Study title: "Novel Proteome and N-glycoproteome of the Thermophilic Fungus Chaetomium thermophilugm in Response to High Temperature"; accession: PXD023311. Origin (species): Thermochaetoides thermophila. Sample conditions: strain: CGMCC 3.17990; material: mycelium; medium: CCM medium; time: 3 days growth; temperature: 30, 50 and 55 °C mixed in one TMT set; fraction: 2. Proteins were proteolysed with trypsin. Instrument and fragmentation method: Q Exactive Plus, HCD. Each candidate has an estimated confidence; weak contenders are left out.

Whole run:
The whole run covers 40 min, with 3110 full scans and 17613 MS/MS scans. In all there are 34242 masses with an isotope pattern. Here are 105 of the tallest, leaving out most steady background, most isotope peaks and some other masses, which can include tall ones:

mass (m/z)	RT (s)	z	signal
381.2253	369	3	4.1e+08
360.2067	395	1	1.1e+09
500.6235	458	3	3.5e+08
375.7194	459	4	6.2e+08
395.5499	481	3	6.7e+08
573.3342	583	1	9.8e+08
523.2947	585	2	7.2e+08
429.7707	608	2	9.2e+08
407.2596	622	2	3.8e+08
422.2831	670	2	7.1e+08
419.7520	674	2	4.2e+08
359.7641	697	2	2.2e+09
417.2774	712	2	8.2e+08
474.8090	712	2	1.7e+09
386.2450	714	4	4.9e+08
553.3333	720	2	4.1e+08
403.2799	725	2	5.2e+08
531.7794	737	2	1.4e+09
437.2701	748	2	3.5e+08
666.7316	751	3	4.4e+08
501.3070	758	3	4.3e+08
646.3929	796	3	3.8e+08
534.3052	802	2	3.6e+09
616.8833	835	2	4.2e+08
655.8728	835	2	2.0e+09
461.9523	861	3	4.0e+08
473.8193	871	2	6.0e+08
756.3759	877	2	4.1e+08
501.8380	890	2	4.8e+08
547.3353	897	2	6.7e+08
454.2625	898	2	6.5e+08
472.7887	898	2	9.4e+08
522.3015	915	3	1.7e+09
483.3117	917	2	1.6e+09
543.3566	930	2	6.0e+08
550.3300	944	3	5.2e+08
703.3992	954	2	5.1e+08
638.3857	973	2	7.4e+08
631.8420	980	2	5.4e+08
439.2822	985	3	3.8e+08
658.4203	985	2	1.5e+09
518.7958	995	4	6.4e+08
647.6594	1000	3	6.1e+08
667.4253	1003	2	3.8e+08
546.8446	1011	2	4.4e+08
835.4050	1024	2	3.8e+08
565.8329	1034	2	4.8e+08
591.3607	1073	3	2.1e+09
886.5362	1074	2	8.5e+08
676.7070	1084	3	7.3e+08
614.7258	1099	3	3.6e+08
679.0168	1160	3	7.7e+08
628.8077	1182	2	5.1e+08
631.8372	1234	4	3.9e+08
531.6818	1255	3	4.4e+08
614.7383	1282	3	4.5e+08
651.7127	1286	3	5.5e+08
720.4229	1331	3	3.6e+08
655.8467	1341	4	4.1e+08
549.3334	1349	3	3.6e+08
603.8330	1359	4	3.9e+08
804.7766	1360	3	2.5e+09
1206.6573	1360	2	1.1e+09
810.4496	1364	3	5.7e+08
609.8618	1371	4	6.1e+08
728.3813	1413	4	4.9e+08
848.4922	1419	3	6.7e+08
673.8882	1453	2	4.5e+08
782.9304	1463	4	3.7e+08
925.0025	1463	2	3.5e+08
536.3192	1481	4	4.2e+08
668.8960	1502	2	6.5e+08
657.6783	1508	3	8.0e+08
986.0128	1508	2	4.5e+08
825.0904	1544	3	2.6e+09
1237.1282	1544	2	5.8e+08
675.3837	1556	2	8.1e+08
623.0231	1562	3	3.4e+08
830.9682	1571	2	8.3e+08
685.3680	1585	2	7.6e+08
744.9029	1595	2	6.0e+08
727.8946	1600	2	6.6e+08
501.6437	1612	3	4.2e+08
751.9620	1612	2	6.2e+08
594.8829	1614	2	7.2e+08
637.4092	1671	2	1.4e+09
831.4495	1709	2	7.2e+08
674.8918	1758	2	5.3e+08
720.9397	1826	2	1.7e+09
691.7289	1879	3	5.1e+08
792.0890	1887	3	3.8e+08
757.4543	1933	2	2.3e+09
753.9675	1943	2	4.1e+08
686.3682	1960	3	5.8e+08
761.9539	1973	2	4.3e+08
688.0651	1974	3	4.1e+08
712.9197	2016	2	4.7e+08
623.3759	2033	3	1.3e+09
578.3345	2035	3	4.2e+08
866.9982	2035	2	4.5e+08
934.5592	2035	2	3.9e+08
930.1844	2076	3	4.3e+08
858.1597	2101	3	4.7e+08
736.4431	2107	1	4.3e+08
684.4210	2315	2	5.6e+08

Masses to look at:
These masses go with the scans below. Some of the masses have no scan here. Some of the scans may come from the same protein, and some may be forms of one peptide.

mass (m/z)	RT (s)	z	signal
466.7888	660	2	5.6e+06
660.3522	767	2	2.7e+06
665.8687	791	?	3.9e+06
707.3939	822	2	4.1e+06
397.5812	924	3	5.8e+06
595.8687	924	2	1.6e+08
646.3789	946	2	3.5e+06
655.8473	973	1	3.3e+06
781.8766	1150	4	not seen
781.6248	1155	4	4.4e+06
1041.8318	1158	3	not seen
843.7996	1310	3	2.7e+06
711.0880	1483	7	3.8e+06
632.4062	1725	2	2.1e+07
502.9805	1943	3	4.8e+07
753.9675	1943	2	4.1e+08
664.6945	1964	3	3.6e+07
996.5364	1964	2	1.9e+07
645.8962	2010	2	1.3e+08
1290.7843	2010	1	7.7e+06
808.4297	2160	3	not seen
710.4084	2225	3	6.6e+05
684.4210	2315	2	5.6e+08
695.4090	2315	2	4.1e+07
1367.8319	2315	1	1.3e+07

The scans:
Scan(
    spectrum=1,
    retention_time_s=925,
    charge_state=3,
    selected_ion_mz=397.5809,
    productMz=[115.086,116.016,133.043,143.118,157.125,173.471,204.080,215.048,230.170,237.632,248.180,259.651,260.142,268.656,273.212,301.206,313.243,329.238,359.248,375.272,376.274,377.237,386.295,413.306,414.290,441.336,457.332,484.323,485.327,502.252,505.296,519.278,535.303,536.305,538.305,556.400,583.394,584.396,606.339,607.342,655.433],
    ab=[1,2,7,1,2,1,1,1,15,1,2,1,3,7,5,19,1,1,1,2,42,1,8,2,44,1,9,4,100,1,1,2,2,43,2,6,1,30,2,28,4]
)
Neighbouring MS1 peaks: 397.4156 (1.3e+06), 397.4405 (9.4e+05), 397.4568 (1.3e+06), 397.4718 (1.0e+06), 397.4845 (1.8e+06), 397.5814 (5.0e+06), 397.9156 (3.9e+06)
Peaks accounted for:
y1+: 376.274
y2+: 536.305
y2++: 268.656
y3+: 607.342
b1+: 301.206
b2+: 414.290
b3+: 485.327
b4+: 584.396
b5+: 655.433
y1-NH3+: 359.248
y2-NH3+: 519.278
y2-NH3++: 260.142
a1+: 273.212
a2+: 386.295
a3+: 457.332
a4+: 556.400
immonium C(cam): 133.043
whole tag: 230.170
Peptide call: (tmt)-AIAVAC(cam)K(tmt)
Conf.: confident, 99%
From: Dihydrolipoyllysine-residue acetyltransferase component of pyruvate dehydrogenase complex, mitochondrial (CTHT_0032020, G0S4X6, Chaetomium thermophilum)

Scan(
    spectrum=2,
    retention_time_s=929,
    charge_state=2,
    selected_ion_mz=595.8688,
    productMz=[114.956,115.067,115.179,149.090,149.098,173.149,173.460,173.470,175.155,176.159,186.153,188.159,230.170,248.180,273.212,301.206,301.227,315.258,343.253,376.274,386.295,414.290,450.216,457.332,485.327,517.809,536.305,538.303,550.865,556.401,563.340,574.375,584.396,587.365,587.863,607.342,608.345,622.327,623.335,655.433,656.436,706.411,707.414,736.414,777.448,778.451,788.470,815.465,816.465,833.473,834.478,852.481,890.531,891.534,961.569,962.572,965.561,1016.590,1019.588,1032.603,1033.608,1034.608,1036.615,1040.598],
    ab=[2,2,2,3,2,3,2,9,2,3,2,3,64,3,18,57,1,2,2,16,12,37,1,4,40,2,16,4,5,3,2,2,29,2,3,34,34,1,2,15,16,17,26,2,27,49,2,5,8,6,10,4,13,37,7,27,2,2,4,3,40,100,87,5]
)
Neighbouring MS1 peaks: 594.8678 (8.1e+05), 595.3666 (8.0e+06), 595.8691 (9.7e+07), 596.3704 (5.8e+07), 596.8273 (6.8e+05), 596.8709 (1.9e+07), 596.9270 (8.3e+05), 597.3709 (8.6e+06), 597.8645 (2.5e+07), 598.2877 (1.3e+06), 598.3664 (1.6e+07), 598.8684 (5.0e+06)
The same neutral mass as scan 1, in a different charge state and at about the same time. The peaks in common include scan 1's b1+, b2+, b3+, b4+, b5+, y1+, y2+ and y3+.
Peaks accounted for:
y1+: 376.274
y2+: 536.305
y3+: 607.342
y4+: 706.411
y5+: 777.448
y6+: 890.531
b1+: 301.206
b2+: 414.290
b3+: 485.327
b4+: 584.396
b5+: 655.433
b6+: 815.465
a1+: 273.212
a2+: 386.295
a3+: 457.332
a4+: 556.401
whole tag: 230.170
Peptide call: (tmt)-AIAVAC(cam)K(tmt)
Conf.: confident, 99%
From: Dihydrolipoyllysine-residue acetyltransferase component of pyruvate dehydrogenase complex, mitochondrial (CTHT_0032020, G0S4X6, Chaetomium thermophilum)

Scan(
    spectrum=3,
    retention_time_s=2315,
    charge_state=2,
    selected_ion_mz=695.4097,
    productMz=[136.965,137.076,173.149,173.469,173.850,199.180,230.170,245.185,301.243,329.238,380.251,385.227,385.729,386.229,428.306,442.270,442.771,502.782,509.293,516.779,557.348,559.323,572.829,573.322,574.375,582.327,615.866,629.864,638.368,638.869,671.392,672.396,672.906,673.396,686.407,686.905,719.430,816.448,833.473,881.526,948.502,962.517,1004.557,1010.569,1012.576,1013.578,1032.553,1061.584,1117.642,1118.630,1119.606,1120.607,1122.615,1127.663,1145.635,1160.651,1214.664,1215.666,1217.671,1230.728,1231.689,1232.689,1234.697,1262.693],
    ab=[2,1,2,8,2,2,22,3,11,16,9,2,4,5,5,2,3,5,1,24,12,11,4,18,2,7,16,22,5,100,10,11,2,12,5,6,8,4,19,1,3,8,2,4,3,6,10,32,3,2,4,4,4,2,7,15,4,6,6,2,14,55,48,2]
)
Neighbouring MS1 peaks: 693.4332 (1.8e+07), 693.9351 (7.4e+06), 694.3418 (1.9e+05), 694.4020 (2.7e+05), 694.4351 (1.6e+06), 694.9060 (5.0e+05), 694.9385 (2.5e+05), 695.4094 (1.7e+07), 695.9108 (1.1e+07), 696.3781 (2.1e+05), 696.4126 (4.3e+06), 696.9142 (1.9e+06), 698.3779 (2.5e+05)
Peaks accounted for:
y2+: 245.185
y4+: 509.293
y6+: 719.430
y7+: 833.473
y8+: 962.517
y9+: 1061.584
b1+: 329.238
b2+: 428.306
b3+: 557.348
b4+: 671.392
b6+: 881.526
b7+: 1032.553
b8+: 1145.635
y7-NH3+: 816.448
a1+: 301.243
a7+: 1004.557
a8+: 1117.642
precursor-H2O++: 686.407
whole tag: 230.170
precursor-H2O++ isotope: 686.905
Peptide call: (tmt)-VVENPLELLL with a sodium ion in place of a proton (+21.982 Da); the site is not settled
Conf.: fairly confident, 90%
From: Dihydrolipoyllysine-residue acetyltransferase component of pyruvate dehydrogenase complex, mitochondrial (CTHT_0032020, G0S4X6, Chaetomium thermophilum)

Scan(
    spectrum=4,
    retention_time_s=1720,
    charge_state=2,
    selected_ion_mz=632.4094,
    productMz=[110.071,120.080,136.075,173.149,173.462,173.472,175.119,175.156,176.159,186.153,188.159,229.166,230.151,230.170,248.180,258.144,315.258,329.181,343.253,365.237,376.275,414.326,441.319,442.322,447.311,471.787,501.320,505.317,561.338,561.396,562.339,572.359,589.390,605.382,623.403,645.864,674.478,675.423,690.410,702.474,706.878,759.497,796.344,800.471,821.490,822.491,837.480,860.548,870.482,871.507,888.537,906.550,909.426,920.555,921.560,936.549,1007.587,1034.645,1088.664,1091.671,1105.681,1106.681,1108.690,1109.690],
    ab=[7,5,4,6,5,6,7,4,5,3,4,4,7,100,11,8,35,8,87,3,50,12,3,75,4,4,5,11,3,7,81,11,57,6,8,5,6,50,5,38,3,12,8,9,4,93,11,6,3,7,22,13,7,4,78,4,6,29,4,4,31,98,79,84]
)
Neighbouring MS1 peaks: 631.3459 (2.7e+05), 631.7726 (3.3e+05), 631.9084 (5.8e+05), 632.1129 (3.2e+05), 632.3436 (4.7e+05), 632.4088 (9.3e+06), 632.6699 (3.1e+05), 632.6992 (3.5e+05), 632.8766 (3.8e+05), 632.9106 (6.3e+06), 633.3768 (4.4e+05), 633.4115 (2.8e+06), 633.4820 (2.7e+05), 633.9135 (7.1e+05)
Peaks accounted for:
y1+: 376.275
y2+: 505.317
y3+: 562.339
y4+: 675.423
y5+: 822.491
y6+: 921.560
b1+: 343.253
b2+: 442.322
b3+: 589.390
b4+: 702.474
b5+: 759.497
b6+: 888.537
a1+: 315.258
a2+: 414.326
a3+: 561.396
a4+: 674.478
a6+: 860.548
precursor-H2O++: 623.403
immonium F: 120.080
whole tag: 230.170
Peptide call: (tmt)-LVFLGEK(tmt)
Conf.: confident, 99%
From: Presequence protease, mitochondrial (CTHT_0066280, G0SGG8, Chaetomium thermophilum)

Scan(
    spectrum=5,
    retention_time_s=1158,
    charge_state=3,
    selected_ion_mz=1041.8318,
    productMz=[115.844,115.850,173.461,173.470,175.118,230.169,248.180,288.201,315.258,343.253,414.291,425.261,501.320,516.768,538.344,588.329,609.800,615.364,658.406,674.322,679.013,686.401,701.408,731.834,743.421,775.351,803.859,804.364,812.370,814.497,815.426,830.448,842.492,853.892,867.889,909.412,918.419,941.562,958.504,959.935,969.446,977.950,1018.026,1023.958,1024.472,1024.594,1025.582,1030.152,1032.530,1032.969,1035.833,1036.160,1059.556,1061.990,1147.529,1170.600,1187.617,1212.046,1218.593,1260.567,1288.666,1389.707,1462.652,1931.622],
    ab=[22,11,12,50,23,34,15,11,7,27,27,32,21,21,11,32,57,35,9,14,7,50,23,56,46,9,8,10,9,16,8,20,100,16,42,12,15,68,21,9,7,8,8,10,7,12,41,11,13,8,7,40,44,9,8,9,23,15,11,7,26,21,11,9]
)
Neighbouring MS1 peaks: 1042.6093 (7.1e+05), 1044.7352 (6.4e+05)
Peaks accounted for:
y1+: 175.118
y2+: 288.201
y3+: 425.261
y4+: 538.344
y5+: 701.408
y6+: 830.448
y7+: 958.504
y8+: 1059.556
y9+: 1187.617
y10+: 1288.666
y11+: 1389.707
b3+: 588.329
b7+: 1032.530
b7++: 516.768
b9+: 1218.593
b9++: 609.800
b10++: 674.322
b11+: 1462.652
b11++: 731.834
b12++: 775.351
b13++: 803.859
b14++: 867.889
b15++: 918.419
b17++: 1032.969
b19++: 1147.529
b20++: 1212.046
b5-NH3+: 815.426
b15-H2O++: 909.412
b16-H2O++: 959.935
b17-H2O++: 1023.958
precursor-H2O+++: 1035.833
precursor-NH3+++: 1036.160
whole tag: 230.169
b13++ isotope: 804.364
Peptide call: (tmt)-SRDPFAEADEDSGQTTQTQEYIHIR
Conf.: confident, 99%
From: SUI1 domain-containing protein (CTHT_0011990, G0S115, Chaetomium thermophilum)

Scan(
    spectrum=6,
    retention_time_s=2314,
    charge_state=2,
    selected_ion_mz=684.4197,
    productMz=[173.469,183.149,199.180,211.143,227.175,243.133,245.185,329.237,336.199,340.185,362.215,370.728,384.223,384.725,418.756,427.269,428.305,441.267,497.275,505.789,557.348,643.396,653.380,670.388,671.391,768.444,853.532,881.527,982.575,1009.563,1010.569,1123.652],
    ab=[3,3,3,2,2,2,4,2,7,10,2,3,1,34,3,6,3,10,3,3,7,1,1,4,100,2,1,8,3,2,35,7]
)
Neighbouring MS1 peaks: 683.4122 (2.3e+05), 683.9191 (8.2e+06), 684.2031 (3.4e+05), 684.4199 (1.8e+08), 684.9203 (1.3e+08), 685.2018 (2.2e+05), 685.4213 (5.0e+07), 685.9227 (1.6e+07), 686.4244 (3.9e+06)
Compared with scan 3, this peptide measures about 21.98 Da lighter. The peaks in common include that scan's b1+, b2+, b3+, b4+, b6+ and y2+. Shifted by that mass: that scan's b7+ to 1010.569, b8+ to 1123.652.
Peaks accounted for:
y2+: 245.185
b1+: 329.237
b2+: 428.305
b3+: 557.348
b4+: 671.391
b5+: 768.444
b6+: 881.527
b7+: 1010.569
b8+: 1123.652
y2-H2O+: 227.175
b4-H2O+: 653.380
a4+: 643.396
a6+: 853.532
a7+: 982.575
int(PL-CO): 183.149
int(PL): 211.143
int(LE): 243.133
int(PLE): 340.185
Peptide call: (tmt)-VVENPLELLL
Conf.: confident, 99%
From: Dihydrolipoyllysine-residue acetyltransferase component of pyruvate dehydrogenase complex, mitochondrial (CTHT_0032020, G0S4X6, Chaetomium thermophilum)

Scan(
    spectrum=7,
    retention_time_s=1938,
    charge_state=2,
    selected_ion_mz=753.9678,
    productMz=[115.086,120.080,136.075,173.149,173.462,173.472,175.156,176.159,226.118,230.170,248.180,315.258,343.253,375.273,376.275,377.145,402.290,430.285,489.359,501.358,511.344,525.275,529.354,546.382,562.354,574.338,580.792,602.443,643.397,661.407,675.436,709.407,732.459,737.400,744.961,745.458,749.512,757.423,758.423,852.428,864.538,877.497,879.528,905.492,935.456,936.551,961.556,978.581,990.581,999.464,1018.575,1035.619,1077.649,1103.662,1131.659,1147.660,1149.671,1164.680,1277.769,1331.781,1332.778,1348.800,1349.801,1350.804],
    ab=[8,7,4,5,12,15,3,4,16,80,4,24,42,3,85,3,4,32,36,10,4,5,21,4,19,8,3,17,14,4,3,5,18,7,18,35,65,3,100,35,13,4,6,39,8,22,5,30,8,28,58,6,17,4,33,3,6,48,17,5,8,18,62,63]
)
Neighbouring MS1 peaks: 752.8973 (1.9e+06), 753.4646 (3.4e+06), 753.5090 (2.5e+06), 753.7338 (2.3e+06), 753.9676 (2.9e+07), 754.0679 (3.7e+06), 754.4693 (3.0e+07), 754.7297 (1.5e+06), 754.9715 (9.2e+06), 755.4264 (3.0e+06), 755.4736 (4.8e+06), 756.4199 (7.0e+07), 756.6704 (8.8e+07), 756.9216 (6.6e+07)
Peaks accounted for:
y1+: 376.275
y2+: 489.359
y3+: 602.443
y4+: 749.512
y5+: 864.538
y6+: 978.581
y7+: 1077.649
y8+: 1164.680
b1+: 343.253
b2+: 430.285
b3+: 529.354
b4+: 643.397
b5+: 758.423
b6+: 905.492
b7+: 1018.575
b8+: 1131.659
y6-NH3+: 961.556
y8-NH3+: 1147.660
b3-H2O+: 511.344
a1+: 315.258
a2+: 402.290
a3+: 501.358
a6+: 877.497
a7+: 990.581
a8+: 1103.662
precursor-H2O++: 744.961
precursor-NH3++: 745.458
int(NDF): 377.145
immonium F: 120.080
whole tag: 230.170
Peptide call: (tmt)-LSVNDFLIK(tmt)
Conf.: confident, 99%
From: Dihydrolipoyllysine-residue acetyltransferase component of pyruvate dehydrogenase complex, mitochondrial (CTHT_0032020, G0S4X6, Chaetomium thermophilum)

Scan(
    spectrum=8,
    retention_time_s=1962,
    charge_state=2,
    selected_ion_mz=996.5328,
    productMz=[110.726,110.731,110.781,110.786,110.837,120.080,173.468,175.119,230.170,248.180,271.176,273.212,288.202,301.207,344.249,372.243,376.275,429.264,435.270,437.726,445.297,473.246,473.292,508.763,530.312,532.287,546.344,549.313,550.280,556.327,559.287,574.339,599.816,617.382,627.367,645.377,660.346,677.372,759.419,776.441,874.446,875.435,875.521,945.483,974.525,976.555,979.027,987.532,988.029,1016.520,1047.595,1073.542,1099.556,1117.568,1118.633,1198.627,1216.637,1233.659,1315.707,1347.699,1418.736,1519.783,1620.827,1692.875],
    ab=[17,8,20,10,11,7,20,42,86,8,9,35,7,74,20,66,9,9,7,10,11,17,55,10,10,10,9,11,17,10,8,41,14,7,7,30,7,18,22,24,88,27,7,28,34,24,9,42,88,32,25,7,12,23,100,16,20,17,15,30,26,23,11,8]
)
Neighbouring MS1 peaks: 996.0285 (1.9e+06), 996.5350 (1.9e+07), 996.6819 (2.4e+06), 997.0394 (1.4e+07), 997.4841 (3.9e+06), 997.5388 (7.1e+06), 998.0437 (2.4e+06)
Peaks accounted for:
y1+: 175.119
y2+: 288.202
y3+: 435.270
y4+: 549.313
y5+: 677.372
y6+: 776.441
y8+: 976.555
y9+: 1047.595
y10+: 1118.633
y11+: 1233.659
y12+: 1347.699
y13+: 1418.736
y14+: 1519.783
y15+: 1620.827
b1+: 301.207
b2+: 372.243
b3+: 473.292
b4+: 574.339
b5+: 645.377
b6+: 759.419
b7+: 874.446
b8+: 945.483
b9+: 1016.520
b10+: 1117.568
b11+: 1216.637
b12+: 1315.707
y2-NH3+: 271.176
y4-NH3+: 532.287
y5-NH3+: 660.346
b4-H2O+: 556.327
b5-H2O+: 627.367
b10-H2O+: 1099.556
b11-H2O+: 1198.627
a1+: 273.212
a2+: 344.249
a3+: 445.297
a4+: 546.344
a5+: 617.382
precursor-H2O++: 987.532
precursor-NH3++: 988.029
immonium F: 120.080
whole tag: 230.170
Peptide call: (tmt)-AATTANDAATVVQNFLR
Conf.: confident, 99%
From: Pru domain-containing protein (CTHT_0057900, G0SCN9, Chaetomium thermophilum)

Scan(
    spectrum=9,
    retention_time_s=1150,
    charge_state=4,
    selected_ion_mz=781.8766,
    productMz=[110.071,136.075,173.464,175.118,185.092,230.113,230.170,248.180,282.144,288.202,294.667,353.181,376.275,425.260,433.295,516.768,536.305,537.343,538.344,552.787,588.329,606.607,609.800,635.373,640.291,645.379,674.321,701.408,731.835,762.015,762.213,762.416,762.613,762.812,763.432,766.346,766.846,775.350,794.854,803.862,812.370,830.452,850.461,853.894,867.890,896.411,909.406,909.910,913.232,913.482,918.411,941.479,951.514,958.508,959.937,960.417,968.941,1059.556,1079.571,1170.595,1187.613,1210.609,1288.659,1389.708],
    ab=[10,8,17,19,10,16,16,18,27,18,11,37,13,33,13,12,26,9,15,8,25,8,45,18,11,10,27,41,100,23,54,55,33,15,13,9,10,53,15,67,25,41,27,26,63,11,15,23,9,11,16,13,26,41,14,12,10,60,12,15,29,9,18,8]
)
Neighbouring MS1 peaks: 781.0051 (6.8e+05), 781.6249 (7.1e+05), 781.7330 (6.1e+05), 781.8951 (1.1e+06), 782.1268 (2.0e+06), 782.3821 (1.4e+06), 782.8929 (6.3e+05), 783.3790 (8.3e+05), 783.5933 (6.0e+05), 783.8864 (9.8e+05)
Peaks accounted for:
y1+: 175.118
y2+: 288.202
y3+: 425.260
y4+: 538.344
y5+: 701.408
y6+: 830.452
y7+: 958.508
y8+: 1059.556
y9+: 1187.613
y10+: 1288.659
y11+: 1389.708
b3+: 588.329
b3++: 294.667
b7++: 516.768
b9++: 609.800
b10++: 674.321
b11++: 731.835
b12++: 775.350
b13++: 803.862
b14++: 867.890
b15++: 918.411
b16++: 968.941
y7-NH3+: 941.479
y9-NH3+: 1170.595
b12-H2O++: 766.346
b13-H2O++: 794.854
b15-H2O++: 909.406
b16-H2O++: 959.937
b16-NH3++: 960.417
int(QT): 230.113
immonium H: 110.071
immonium Y: 136.075
whole tag: 230.170
b12-H2O++ isotope: 766.846
b15-H2O++ isotope: 909.910
Peptide call: (tmt)-SRDPFAEADEDSGQTTQTQEYIHIR at M+1
Conf.: confident, 99%
From: SUI1 domain-containing protein (CTHT_0011990, G0S115, Chaetomium thermophilum)

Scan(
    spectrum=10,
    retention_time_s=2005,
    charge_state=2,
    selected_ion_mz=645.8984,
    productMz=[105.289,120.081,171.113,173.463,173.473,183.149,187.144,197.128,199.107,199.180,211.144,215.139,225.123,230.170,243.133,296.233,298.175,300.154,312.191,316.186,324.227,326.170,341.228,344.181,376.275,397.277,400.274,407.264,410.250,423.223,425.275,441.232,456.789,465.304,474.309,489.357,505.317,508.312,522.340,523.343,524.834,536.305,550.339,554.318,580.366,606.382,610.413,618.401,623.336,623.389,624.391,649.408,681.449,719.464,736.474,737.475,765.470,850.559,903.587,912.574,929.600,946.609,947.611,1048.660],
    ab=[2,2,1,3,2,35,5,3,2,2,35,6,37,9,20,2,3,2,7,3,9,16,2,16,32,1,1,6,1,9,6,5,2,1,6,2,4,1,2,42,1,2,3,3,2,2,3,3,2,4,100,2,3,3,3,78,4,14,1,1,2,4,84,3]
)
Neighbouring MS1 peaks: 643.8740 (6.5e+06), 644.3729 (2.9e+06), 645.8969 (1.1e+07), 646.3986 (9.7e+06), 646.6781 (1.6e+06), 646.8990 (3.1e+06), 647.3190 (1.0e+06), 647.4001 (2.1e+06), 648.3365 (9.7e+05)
Peaks accounted for:
y1+: 376.275
y2+: 523.343
y3+: 624.391
y4+: 737.475
y5+: 850.559
y6+: 947.611
y6++: 474.309
y7+: 1048.660
y7++: 524.834
b2+: 243.133
b3+: 344.181
b4+: 441.232
b5+: 554.318
y3-H2O+: 606.382
y4-H2O+: 719.464
y6-H2O+: 929.600
y6-H2O++: 465.304
b2-H2O+: 225.123
b3-H2O+: 326.170
b4-H2O+: 423.223
b5-H2O+: 536.305
a2+: 215.139
a3+: 316.186
int(TP-CO): 171.113
int(PI-CO): 183.149
int(TP): 199.107
int(PI): 211.144
int(ITP): 312.191
int(PII): 324.227
int(ITPI): 425.275
immonium F: 120.081
whole tag: 230.170
Peptide call: (ac)-SITPIITFK(tmt)
Conf.: confident, 99%
From: Pru domain-containing protein (CTHT_0057900, G0SCN9, Chaetomium thermophilum)
Likely interfering peptide: (tmt)-GLPIAC(cam)SAAVFLEK(tmt) [z=3] - b2+ 400.274, y2+ 505.317, b4+ 610.413, y3+ 618.401, b5+ 681.449, y4+ 765.470

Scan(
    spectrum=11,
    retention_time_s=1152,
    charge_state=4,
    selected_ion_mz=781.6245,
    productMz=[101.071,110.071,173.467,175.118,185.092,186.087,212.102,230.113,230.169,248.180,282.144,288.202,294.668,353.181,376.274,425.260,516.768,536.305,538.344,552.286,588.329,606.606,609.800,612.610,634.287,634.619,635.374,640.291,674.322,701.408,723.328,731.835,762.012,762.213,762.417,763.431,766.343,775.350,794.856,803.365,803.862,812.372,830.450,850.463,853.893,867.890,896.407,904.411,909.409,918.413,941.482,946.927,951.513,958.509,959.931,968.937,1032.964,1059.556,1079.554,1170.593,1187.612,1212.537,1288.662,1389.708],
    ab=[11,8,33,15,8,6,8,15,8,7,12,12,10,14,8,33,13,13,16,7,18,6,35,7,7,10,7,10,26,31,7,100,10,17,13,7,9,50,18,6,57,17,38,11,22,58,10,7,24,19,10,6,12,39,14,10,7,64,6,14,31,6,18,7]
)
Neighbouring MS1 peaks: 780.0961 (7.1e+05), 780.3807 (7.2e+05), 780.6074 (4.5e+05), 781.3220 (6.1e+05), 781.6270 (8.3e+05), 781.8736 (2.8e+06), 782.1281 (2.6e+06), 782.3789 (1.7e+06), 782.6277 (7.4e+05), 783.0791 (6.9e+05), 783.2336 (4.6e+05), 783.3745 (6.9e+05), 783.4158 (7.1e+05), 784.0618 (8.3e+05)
The same neutral mass as scan 5, at another charge and at about the same time. Recurring here: scan 5's y4+, y5+, y6+, y7+, y8+, y9+, y10+ and y11+.
Peaks accounted for:
y1+: 175.118
y2+: 288.202
y3+: 425.260
y4+: 538.344
y5+: 701.408
y6+: 830.450
y7+: 958.509
y8+: 1059.556
y9+: 1187.612
y10+: 1288.662
y11+: 1389.708
b3+: 588.329
b3++: 294.668
b7++: 516.768
b8++: 552.286
b9++: 609.800
b10++: 674.322
b11++: 731.835
b12++: 775.350
b13++: 803.862
b14++: 867.890
b15++: 918.413
b16++: 968.937
b17++: 1032.964
y7-NH3+: 941.482
y9-NH3+: 1170.593
b12-H2O++: 766.343
b13-H2O++: 794.856
b15-H2O++: 909.409
b16-H2O++: 959.931
int(GQ): 186.087
int(QT-H2O): 212.102
int(QT): 230.113
immonium Q: 101.071
immonium H: 110.071
whole tag: 230.169
Peptide call: (tmt)-SRDPFAEADEDSGQTTQTQEYIHIR
Conf.: confident, 99%
From: SUI1 domain-containing protein (CTHT_0011990, G0S115, Chaetomium thermophilum)

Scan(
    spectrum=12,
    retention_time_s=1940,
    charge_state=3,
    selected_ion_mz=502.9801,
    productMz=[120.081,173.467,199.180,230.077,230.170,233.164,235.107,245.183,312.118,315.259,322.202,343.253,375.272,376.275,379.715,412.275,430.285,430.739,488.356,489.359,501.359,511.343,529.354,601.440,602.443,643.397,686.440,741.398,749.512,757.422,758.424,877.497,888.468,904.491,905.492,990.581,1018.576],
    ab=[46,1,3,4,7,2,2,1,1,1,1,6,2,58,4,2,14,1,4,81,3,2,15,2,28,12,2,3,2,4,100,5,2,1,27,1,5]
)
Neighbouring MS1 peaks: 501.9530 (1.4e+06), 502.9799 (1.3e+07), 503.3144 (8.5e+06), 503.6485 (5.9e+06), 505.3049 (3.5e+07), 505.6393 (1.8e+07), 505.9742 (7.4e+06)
Same neutral mass as scan 7, in a different charge state and at about the same time. Shared peaks include scan 7's b4+, b5+, b6+, b7+, y1+, y2+, y3+ and y4+.
Peaks accounted for:
y1+: 376.275
y2+: 489.359
y2++: 245.183
y3+: 602.443
y4+: 749.512
b1+: 343.253
b2+: 430.285
b3+: 529.354
b4+: 643.397
b5+: 758.424
b6+: 905.492
b7+: 1018.576
b2-H2O+: 412.275
b3-H2O+: 511.343
b5-NH3+: 741.398
b6-NH3+: 888.468
a1+: 315.259
a3+: 501.359
a6+: 877.497
a7+: 990.581
int(ND): 230.077
immonium F: 120.081
whole tag: 230.170
Peptide call: (tmt)-LSVNDFLIK(tmt)
Conf.: confident, 99%
From: Dihydrolipoyllysine-residue acetyltransferase component of pyruvate dehydrogenase complex, mitochondrial (CTHT_0032020, G0S4X6, Chaetomium thermophilum)

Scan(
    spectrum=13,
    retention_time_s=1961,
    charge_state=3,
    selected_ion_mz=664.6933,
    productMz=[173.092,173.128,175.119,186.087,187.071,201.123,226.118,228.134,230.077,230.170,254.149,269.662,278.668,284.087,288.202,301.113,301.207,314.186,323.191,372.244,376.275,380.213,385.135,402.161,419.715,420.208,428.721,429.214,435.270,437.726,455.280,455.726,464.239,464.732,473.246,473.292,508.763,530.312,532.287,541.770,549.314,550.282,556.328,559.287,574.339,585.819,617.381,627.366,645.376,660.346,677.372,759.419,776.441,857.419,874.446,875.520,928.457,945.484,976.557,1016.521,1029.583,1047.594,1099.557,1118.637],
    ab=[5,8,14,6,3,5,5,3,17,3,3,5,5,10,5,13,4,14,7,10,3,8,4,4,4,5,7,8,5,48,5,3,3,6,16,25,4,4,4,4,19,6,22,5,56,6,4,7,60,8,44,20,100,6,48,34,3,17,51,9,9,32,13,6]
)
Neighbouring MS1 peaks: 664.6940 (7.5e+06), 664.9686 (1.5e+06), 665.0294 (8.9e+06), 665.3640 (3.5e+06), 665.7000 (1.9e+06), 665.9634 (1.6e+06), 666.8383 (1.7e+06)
The same neutral mass as scan 8, at another charge and at about the same time. Shared peaks include scan 8's y2+, y3+, y4+, y5+, y6+, y8+, y9+ and y10+.
Peaks accounted for:
y1+: 175.119
y2+: 288.202
y3+: 435.270
y4+: 549.314
y5+: 677.372
y6+: 776.441
y8+: 976.557
y9+: 1047.594
y10+: 1118.637
b1+: 301.207
b2+: 372.244
b3+: 473.292
b4+: 574.339
b5+: 645.376
b6+: 759.419
b7+: 874.446
b8+: 945.484
b9+: 1016.521
y4-NH3+: 532.287
y5-NH3+: 660.346
y6-NH3++: 380.213
y9-H2O+: 1029.583
b3-H2O+: 455.280
b4-H2O+: 556.328
b5-H2O+: 627.366
b7-NH3+: 857.419
b8-NH3+: 928.457
b10-H2O+: 1099.557
a5+: 617.381
int(AT): 173.092
int(TV-CO): 173.128
int(AN): 186.087
int(DA): 187.071
int(TV): 201.123
int(VQ): 228.134
int(ND): 230.077
int(AND): 301.113
int(TAND): 402.161
whole tag: 230.170
Peptide call: (tmt)-AATTANDAATVVQNFLR
Conf.: confident, 99%
From: Pru domain-containing protein (CTHT_0057900, G0SCN9, Chaetomium thermophilum)

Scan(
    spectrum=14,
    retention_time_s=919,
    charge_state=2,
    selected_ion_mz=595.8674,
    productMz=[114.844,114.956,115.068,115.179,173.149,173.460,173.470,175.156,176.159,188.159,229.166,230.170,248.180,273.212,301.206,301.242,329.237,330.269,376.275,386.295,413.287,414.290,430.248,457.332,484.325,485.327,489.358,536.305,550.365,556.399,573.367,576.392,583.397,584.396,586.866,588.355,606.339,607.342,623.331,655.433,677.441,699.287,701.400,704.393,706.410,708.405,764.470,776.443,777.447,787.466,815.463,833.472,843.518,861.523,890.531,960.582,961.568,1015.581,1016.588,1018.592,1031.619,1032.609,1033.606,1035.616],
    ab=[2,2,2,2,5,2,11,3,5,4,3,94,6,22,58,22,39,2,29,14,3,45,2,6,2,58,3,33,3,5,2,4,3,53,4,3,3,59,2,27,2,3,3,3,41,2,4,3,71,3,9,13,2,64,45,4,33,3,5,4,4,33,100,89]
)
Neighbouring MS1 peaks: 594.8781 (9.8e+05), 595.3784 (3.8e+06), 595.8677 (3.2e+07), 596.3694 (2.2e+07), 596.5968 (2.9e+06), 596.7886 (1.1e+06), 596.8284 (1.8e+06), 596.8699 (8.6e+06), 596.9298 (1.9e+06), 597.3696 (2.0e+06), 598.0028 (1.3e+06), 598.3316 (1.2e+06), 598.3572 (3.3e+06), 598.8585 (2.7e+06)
Same neutral mass as scan 1, in a different charge state and at about the same time. The peaks in common include that scan's b1+, b2+, b3+, b4+, b5+, y1+, y2+ and y3+.
Peaks accounted for:
y1+: 376.275
y2+: 536.305
y3+: 607.342
y4+: 706.410
y5+: 777.447
y6+: 890.531
b1+: 301.206
b2+: 414.290
b3+: 485.327
b4+: 584.396
b5+: 655.433
b6+: 815.463
a1+: 273.212
a2+: 386.295
a3+: 457.332
a4+: 556.399
a6+: 787.466
precursor-H2O++: 586.866
whole tag: 230.170
Peptide call: (tmt)-AIAVAC(cam)K(tmt)
Conf.: confident, 99%
From: Dihydrolipoyllysine-residue acetyltransferase component of pyruvate dehydrogenase complex, mitochondrial (CTHT_0032020, G0S4X6, Chaetomium thermophilum)
Likely interfering peptide: (tmt)-VPSTSIK(tmt) [z=2] - y2+ 489.358, y3+ 576.392, y4+ 677.441, b5+ 701.400, y5+ 764.470, y6+ 861.523

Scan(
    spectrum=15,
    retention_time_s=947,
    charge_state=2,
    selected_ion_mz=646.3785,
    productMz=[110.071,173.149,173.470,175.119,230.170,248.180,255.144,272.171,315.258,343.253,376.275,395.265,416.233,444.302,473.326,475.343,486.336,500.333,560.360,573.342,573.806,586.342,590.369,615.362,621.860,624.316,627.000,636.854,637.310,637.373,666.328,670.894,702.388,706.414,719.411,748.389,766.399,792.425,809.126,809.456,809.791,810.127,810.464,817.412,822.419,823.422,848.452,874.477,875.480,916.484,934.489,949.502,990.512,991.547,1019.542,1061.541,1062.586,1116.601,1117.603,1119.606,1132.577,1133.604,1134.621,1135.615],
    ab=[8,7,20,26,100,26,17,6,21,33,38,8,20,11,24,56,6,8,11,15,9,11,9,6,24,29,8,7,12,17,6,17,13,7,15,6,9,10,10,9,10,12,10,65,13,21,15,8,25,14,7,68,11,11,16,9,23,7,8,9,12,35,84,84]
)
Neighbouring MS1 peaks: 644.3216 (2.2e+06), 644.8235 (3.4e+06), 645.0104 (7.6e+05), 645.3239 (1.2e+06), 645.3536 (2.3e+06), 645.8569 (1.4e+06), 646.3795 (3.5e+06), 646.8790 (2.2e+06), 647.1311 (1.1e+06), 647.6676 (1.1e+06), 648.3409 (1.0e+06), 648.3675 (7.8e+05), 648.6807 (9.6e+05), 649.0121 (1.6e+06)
Peaks accounted for:
y1+: 376.275
y2+: 475.343
y3+: 590.369
y4+: 719.411
y5+: 848.452
y6+: 949.502
b1+: 343.253
b2+: 444.302
b3+: 573.342
b4+: 702.388
b5+: 817.412
b6+: 916.484
a1+: 315.258
precursor-H2O++: 637.373
whole tag: 230.170
Peptide call: (tmt)-ITEEDVK(tmt)
Conf.: confident, 99%
From: Dihydrolipoyllysine-residue acetyltransferase component of pyruvate dehydrogenase complex, mitochondrial (CTHT_0032020, G0S4X6, Chaetomium thermophilum)

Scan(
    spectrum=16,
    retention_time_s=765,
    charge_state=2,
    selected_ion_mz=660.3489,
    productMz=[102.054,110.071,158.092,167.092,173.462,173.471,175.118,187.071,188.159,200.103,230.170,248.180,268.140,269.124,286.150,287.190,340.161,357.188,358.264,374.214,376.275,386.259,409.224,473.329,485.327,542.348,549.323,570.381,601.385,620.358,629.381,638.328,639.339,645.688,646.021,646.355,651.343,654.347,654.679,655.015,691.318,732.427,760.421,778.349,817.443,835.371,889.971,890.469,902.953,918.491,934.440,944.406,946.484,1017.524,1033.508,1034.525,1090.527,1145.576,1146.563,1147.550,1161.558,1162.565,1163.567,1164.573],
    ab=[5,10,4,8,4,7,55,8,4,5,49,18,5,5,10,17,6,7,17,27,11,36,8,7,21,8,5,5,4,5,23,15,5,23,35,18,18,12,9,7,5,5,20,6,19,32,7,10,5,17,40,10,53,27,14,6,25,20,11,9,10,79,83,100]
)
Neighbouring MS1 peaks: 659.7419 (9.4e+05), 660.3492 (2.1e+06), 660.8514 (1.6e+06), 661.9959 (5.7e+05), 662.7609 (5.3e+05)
Peaks accounted for:
y1+: 175.118
y3+: 374.214
y6+: 691.318
y7+: 778.349
y8+: 835.371
y9+: 934.440
y10+: 1033.508
b1+: 287.190
b2+: 386.259
b3+: 485.327
b4+: 542.348
b5+: 629.381
b6+: 760.421
b7+: 817.443
b8+: 946.484
b9+: 1017.524
b10+: 1145.576
y1-NH3+: 158.092
y2-NH3+: 286.150
y3-NH3+: 357.188
a2+: 358.264
a5+: 601.385
a6+: 732.427
a8+: 918.491
precursor-H2O++: 651.343
int(GE): 187.071
int(AQ): 200.103
immonium E: 102.054
whole tag: 230.170
Peptide call: (tmt)-GVVGSMGEAQR
Conf.: confident, 99%
From: LAA1-like C-terminal TPR repeats domain-containing protein (CTHT_0027080, G0S6W2, Chaetomium thermophilum)

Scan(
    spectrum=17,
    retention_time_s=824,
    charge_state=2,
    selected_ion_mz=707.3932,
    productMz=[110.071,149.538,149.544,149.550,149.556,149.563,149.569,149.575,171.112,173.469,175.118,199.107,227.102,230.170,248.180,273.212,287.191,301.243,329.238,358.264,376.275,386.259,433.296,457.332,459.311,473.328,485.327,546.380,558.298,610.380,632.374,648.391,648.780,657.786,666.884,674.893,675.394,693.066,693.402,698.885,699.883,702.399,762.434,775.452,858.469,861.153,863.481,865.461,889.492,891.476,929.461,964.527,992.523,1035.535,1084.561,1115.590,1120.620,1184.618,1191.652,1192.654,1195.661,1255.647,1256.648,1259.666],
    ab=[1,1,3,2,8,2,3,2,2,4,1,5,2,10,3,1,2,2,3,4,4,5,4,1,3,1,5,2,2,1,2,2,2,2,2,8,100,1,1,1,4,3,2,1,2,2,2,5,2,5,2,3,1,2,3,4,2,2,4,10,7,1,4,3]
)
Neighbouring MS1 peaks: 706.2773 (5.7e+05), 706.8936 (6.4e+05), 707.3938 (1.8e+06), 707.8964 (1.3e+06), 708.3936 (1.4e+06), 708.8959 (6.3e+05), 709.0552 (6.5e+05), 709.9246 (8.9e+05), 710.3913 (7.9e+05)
Peaks accounted for:
y1+: 376.275
y5+: 929.461
b1+: 287.191
b2+: 386.259
b3+: 485.327
b4+: 648.391
b5+: 762.434
b6+: 891.476
y2-CH4SO+: 459.311
y4-CH4SO+: 702.399
y5-CH4SO+: 865.461
y6-CH4SO+: 964.527
a2+: 358.264
a3+: 457.332
a6+: 863.481
precursor-CH4SO++: 675.394
precursor-NH3++: 698.885
whole tag: 230.170
Peptide call: (tmt)-GVVYNEM(ox)K(tmt)
Conf.: fairly confident, 90%
From: Presequence protease, mitochondrial (CTHT_0066280, G0SGG8, Chaetomium thermophilum)

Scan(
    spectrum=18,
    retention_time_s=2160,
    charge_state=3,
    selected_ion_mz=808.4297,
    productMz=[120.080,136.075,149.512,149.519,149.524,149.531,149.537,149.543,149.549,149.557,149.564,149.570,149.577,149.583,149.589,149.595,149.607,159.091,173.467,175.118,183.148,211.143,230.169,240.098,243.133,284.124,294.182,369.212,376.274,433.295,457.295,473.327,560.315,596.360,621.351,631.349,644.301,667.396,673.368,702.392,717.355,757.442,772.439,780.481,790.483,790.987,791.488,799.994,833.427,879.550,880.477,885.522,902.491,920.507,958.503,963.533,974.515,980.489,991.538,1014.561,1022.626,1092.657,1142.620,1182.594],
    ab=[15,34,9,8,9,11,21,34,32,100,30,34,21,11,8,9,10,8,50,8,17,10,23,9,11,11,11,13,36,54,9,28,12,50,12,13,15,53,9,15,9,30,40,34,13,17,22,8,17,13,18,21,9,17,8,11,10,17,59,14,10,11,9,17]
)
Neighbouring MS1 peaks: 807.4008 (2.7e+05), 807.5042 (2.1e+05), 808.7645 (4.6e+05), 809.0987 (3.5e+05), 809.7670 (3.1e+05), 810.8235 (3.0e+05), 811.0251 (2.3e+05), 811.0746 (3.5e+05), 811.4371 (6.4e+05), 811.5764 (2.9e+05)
Peaks accounted for:
y1+: 175.118
y5+: 560.315
y6+: 631.349
y7+: 702.392
y8+: 833.427
y9+: 980.489
y11+: 1182.594
b2+: 457.295
b4+: 673.368
b5+: 772.439
b6+: 885.522
b7+: 1014.561
b8+: 1142.620
immonium F: 120.080
whole tag: 230.169
Peptide call: (tmt)-VQESVLEQVTTFMAAGSLQR
Conf.: confident, 99%
From: LAA1-like C-terminal TPR repeats domain-containing protein (CTHT_0027080, G0S6W2, Chaetomium thermophilum)

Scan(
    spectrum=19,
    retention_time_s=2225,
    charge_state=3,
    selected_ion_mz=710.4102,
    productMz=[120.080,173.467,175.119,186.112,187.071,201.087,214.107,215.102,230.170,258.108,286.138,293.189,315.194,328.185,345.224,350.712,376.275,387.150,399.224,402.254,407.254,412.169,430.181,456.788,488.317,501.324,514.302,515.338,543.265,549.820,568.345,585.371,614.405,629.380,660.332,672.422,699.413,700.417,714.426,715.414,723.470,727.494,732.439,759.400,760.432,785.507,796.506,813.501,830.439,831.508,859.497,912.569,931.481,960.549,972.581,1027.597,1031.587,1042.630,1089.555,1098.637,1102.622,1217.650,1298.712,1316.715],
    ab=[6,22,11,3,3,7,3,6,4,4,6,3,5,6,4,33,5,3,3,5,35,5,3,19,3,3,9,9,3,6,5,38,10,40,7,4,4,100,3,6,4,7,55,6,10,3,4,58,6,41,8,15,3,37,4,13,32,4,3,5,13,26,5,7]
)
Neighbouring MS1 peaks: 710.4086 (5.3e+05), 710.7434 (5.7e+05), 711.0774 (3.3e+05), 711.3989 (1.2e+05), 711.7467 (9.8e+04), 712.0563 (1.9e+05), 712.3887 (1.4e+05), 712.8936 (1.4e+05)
Peaks accounted for:
y1+: 175.119
y4+: 488.317
y5+: 585.371
y5++: 293.189
y6+: 732.439
y7+: 831.508
y8+: 960.549
y9+: 1031.587
y10+: 1102.622
y11+: 1217.650
y12+: 1316.715
b2+: 402.254
b3+: 515.338
b4+: 629.380
b5+: 700.417
b6+: 813.501
b7+: 912.569
b8+: 1027.597
b9+: 1098.637
b11+: 1298.712
y5-NH3+: 568.345
y6-H2O+: 714.426
y7-H2O++: 407.254
a5+: 672.422
a6+: 785.507
int(DA): 187.071
int(AE): 201.087
int(VD): 215.102
int(DAA): 258.108
int(VDA): 286.138
int(LVD): 328.185
int(DAAE): 387.150
int(ALVD): 399.224
immonium F: 120.080
whole tag: 230.170
Peptide call: (tmt)-TALNALVDAAEVFPSIIR
Conf.: confident, 99%
From: LAA1-like C-terminal TPR repeats domain-containing protein (CTHT_0027080, G0S6W2, Chaetomium thermophilum)
Likely interfering peptide: (tmt)-ASILLSLDGTTAVAEDIGR [z=3] - y3+ 345.224, b3+ 501.324, b4+ 614.405, y6+ 660.332, b5+ 727.494, y7+ 759.400, y8+ 830.439, y9+ 931.481, b8+ 1042.630, y11+ 1089.555

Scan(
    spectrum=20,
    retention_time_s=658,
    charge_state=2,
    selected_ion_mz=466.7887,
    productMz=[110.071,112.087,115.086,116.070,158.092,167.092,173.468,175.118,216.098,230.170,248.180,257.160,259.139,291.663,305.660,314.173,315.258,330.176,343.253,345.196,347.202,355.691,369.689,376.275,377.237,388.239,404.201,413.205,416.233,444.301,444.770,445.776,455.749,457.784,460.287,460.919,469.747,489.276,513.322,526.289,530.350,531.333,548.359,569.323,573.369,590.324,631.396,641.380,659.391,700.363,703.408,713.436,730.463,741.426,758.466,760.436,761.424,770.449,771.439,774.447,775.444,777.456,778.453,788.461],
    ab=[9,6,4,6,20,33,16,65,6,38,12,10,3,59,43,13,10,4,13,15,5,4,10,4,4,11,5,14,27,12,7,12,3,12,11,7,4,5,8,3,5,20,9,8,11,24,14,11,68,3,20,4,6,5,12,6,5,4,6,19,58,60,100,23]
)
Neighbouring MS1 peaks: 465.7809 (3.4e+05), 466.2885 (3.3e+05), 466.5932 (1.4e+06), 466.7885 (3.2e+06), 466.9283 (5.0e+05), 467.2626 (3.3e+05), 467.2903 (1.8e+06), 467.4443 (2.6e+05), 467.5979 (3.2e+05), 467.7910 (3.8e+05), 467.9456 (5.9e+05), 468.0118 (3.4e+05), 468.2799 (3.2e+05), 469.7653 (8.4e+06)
Peaks accounted for: no assignments
Peptide call: no reliable match

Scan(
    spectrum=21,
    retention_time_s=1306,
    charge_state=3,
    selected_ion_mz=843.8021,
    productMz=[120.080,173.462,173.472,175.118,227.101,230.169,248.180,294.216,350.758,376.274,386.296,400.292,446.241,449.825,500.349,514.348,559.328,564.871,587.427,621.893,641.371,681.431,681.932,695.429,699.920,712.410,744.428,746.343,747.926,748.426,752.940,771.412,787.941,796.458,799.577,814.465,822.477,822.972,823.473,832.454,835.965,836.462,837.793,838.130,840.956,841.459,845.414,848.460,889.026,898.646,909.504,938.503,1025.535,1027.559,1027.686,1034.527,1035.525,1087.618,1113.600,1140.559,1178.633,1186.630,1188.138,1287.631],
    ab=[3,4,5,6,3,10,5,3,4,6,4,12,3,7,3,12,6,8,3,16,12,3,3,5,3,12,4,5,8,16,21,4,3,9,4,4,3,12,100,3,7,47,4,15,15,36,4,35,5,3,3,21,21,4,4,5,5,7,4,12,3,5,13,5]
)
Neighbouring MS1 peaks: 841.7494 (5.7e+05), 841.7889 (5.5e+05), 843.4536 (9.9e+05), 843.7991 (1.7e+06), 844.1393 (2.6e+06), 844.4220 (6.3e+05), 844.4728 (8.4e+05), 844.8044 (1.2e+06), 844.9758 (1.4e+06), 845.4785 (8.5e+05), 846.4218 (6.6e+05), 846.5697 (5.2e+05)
Peaks accounted for:
y1+: 175.118
y5+: 641.371
y6+: 712.410
y7+: 841.459
y8+: 938.503
y9+: 1025.535
y10+: 1140.559
y11+: 1287.631
b1+: 587.427
b1++: 294.216
b2++: 350.758
b3+: 799.577
b3++: 400.292
b4+: 898.646
b4++: 449.825
b5+: 1027.686
b5++: 514.348
b6++: 564.871
b7++: 621.893
b8++: 695.429
b9++: 752.940
b10++: 796.458
b12++: 909.504
b9-NH3++: 744.428
b10-NH3++: 787.941
b11-NH3++: 836.462
precursor-NH3+++: 838.130
int(PE): 227.101
immonium F: 120.080
whole tag: 230.169
Peptide call: (tmt)-K(tmt)LVVETNFDSPEAPQQIR
Conf.: confident, 99%
From: Presequence protease, mitochondrial (CTHT_0066280, G0SGG8, Chaetomium thermophilum)

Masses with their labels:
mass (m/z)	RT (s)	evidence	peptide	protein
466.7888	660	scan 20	unknown	-
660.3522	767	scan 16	(tmt)-GVVGSMGEAQR	LAA1-like C-terminal TPR repeats domain-containing protein (G0S6W2)
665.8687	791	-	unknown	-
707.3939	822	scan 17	(tmt)-GVVYNEM(ox)K(tmt)	Presequence protease, mitochondrial (G0SGG8)
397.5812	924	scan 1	(tmt)-AIAVAC(cam)K(tmt)	CTHT_0032020
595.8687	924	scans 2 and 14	(tmt)-AIAVAC(cam)K(tmt)	CTHT_0032020
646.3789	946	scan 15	(tmt)-ITEEDVK(tmt)	CTHT_0032020
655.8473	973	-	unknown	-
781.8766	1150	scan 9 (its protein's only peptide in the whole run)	(tmt)-SRDPFAEADEDSGQTTQTQEYIHIR at M+1	SUI1 domain-containing protein (G0S115) (rests on one peptide)
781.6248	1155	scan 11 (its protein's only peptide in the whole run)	(tmt)-SRDPFAEADEDSGQTTQTQEYIHIR	SUI1 domain-containing protein (G0S115) (rests on one peptide)
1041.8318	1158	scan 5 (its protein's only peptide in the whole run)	(tmt)-SRDPFAEADEDSGQTTQTQEYIHIR	SUI1 domain-containing protein (G0S115) (rests on one peptide)
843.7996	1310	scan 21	(tmt)-K(tmt)LVVETNFDSPEAPQQIR	Presequence protease, mitochondrial (G0SGG8)
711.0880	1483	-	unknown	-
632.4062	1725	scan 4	(tmt)-LVFLGEK(tmt)	Presequence protease, mitochondrial (G0SGG8)
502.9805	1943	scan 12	(tmt)-LSVNDFLIK(tmt)	CTHT_0032020
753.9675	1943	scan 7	(tmt)-LSVNDFLIK(tmt)	CTHT_0032020
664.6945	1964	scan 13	(tmt)-AATTANDAATVVQNFLR	Pru domain-containing protein (G0SCN9)
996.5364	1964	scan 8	(tmt)-AATTANDAATVVQNFLR	Pru domain-containing protein (G0SCN9)
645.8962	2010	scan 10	(ac)-SITPIITFK(tmt)	Pru domain-containing protein (G0SCN9)
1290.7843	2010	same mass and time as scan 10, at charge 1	(ac)-SITPIITFK(tmt)	Pru domain-containing protein (G0SCN9)
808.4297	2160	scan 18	(tmt)-VQESVLEQVTTFMAAGSLQR	LAA1-like C-terminal TPR repeats domain-containing protein (G0S6W2)
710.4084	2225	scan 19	(tmt)-TALNALVDAAEVFPSIIR	LAA1-like C-terminal TPR repeats domain-containing protein (G0S6W2)
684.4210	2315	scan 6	(tmt)-VVENPLELLL	CTHT_0032020
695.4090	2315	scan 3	(tmt)-VVENPLELLL with a sodium ion in place of a proton (+21.982 Da) (unlocalised)	CTHT_0032020
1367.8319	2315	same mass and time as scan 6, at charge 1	(tmt)-VVENPLELLL	CTHT_0032020

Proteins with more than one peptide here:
- Scans 1, 2, 3, 6, 7, 12, 14 and 15: 4 peptides of Dihydrolipoyllysine-residue acetyltransferase component of pyruvate dehydrogenase complex, mitochondrial (CTHT_0032020, G0S4X6, Chaetomium thermophilum). These scans cover residues 205-211, 282-297 and 450-459 of its 459 residues.
- Scans 4, 17 and 21: 3 peptides of Presequence protease, mitochondrial (CTHT_0066280, G0SGG8, Chaetomium thermophilum). These scans cover residues 189-196, 676-693 and 985-991 of its 1011 residues.
- Scans 8, 10 and 13: 2 peptides of Pru domain-containing protein (CTHT_0057900, G0SCN9, Chaetomium thermophilum). These scans cover residues 2-10 and 214-230 of its 400 residues.
- Scans 16, 18 and 19: 3 peptides of LAA1-like C-terminal TPR repeats domain-containing protein (CTHT_0027080, G0S6W2, Chaetomium thermophilum). These scans cover residues 889-908, 1764-1781 and 2028-2038 of its 2077 residues.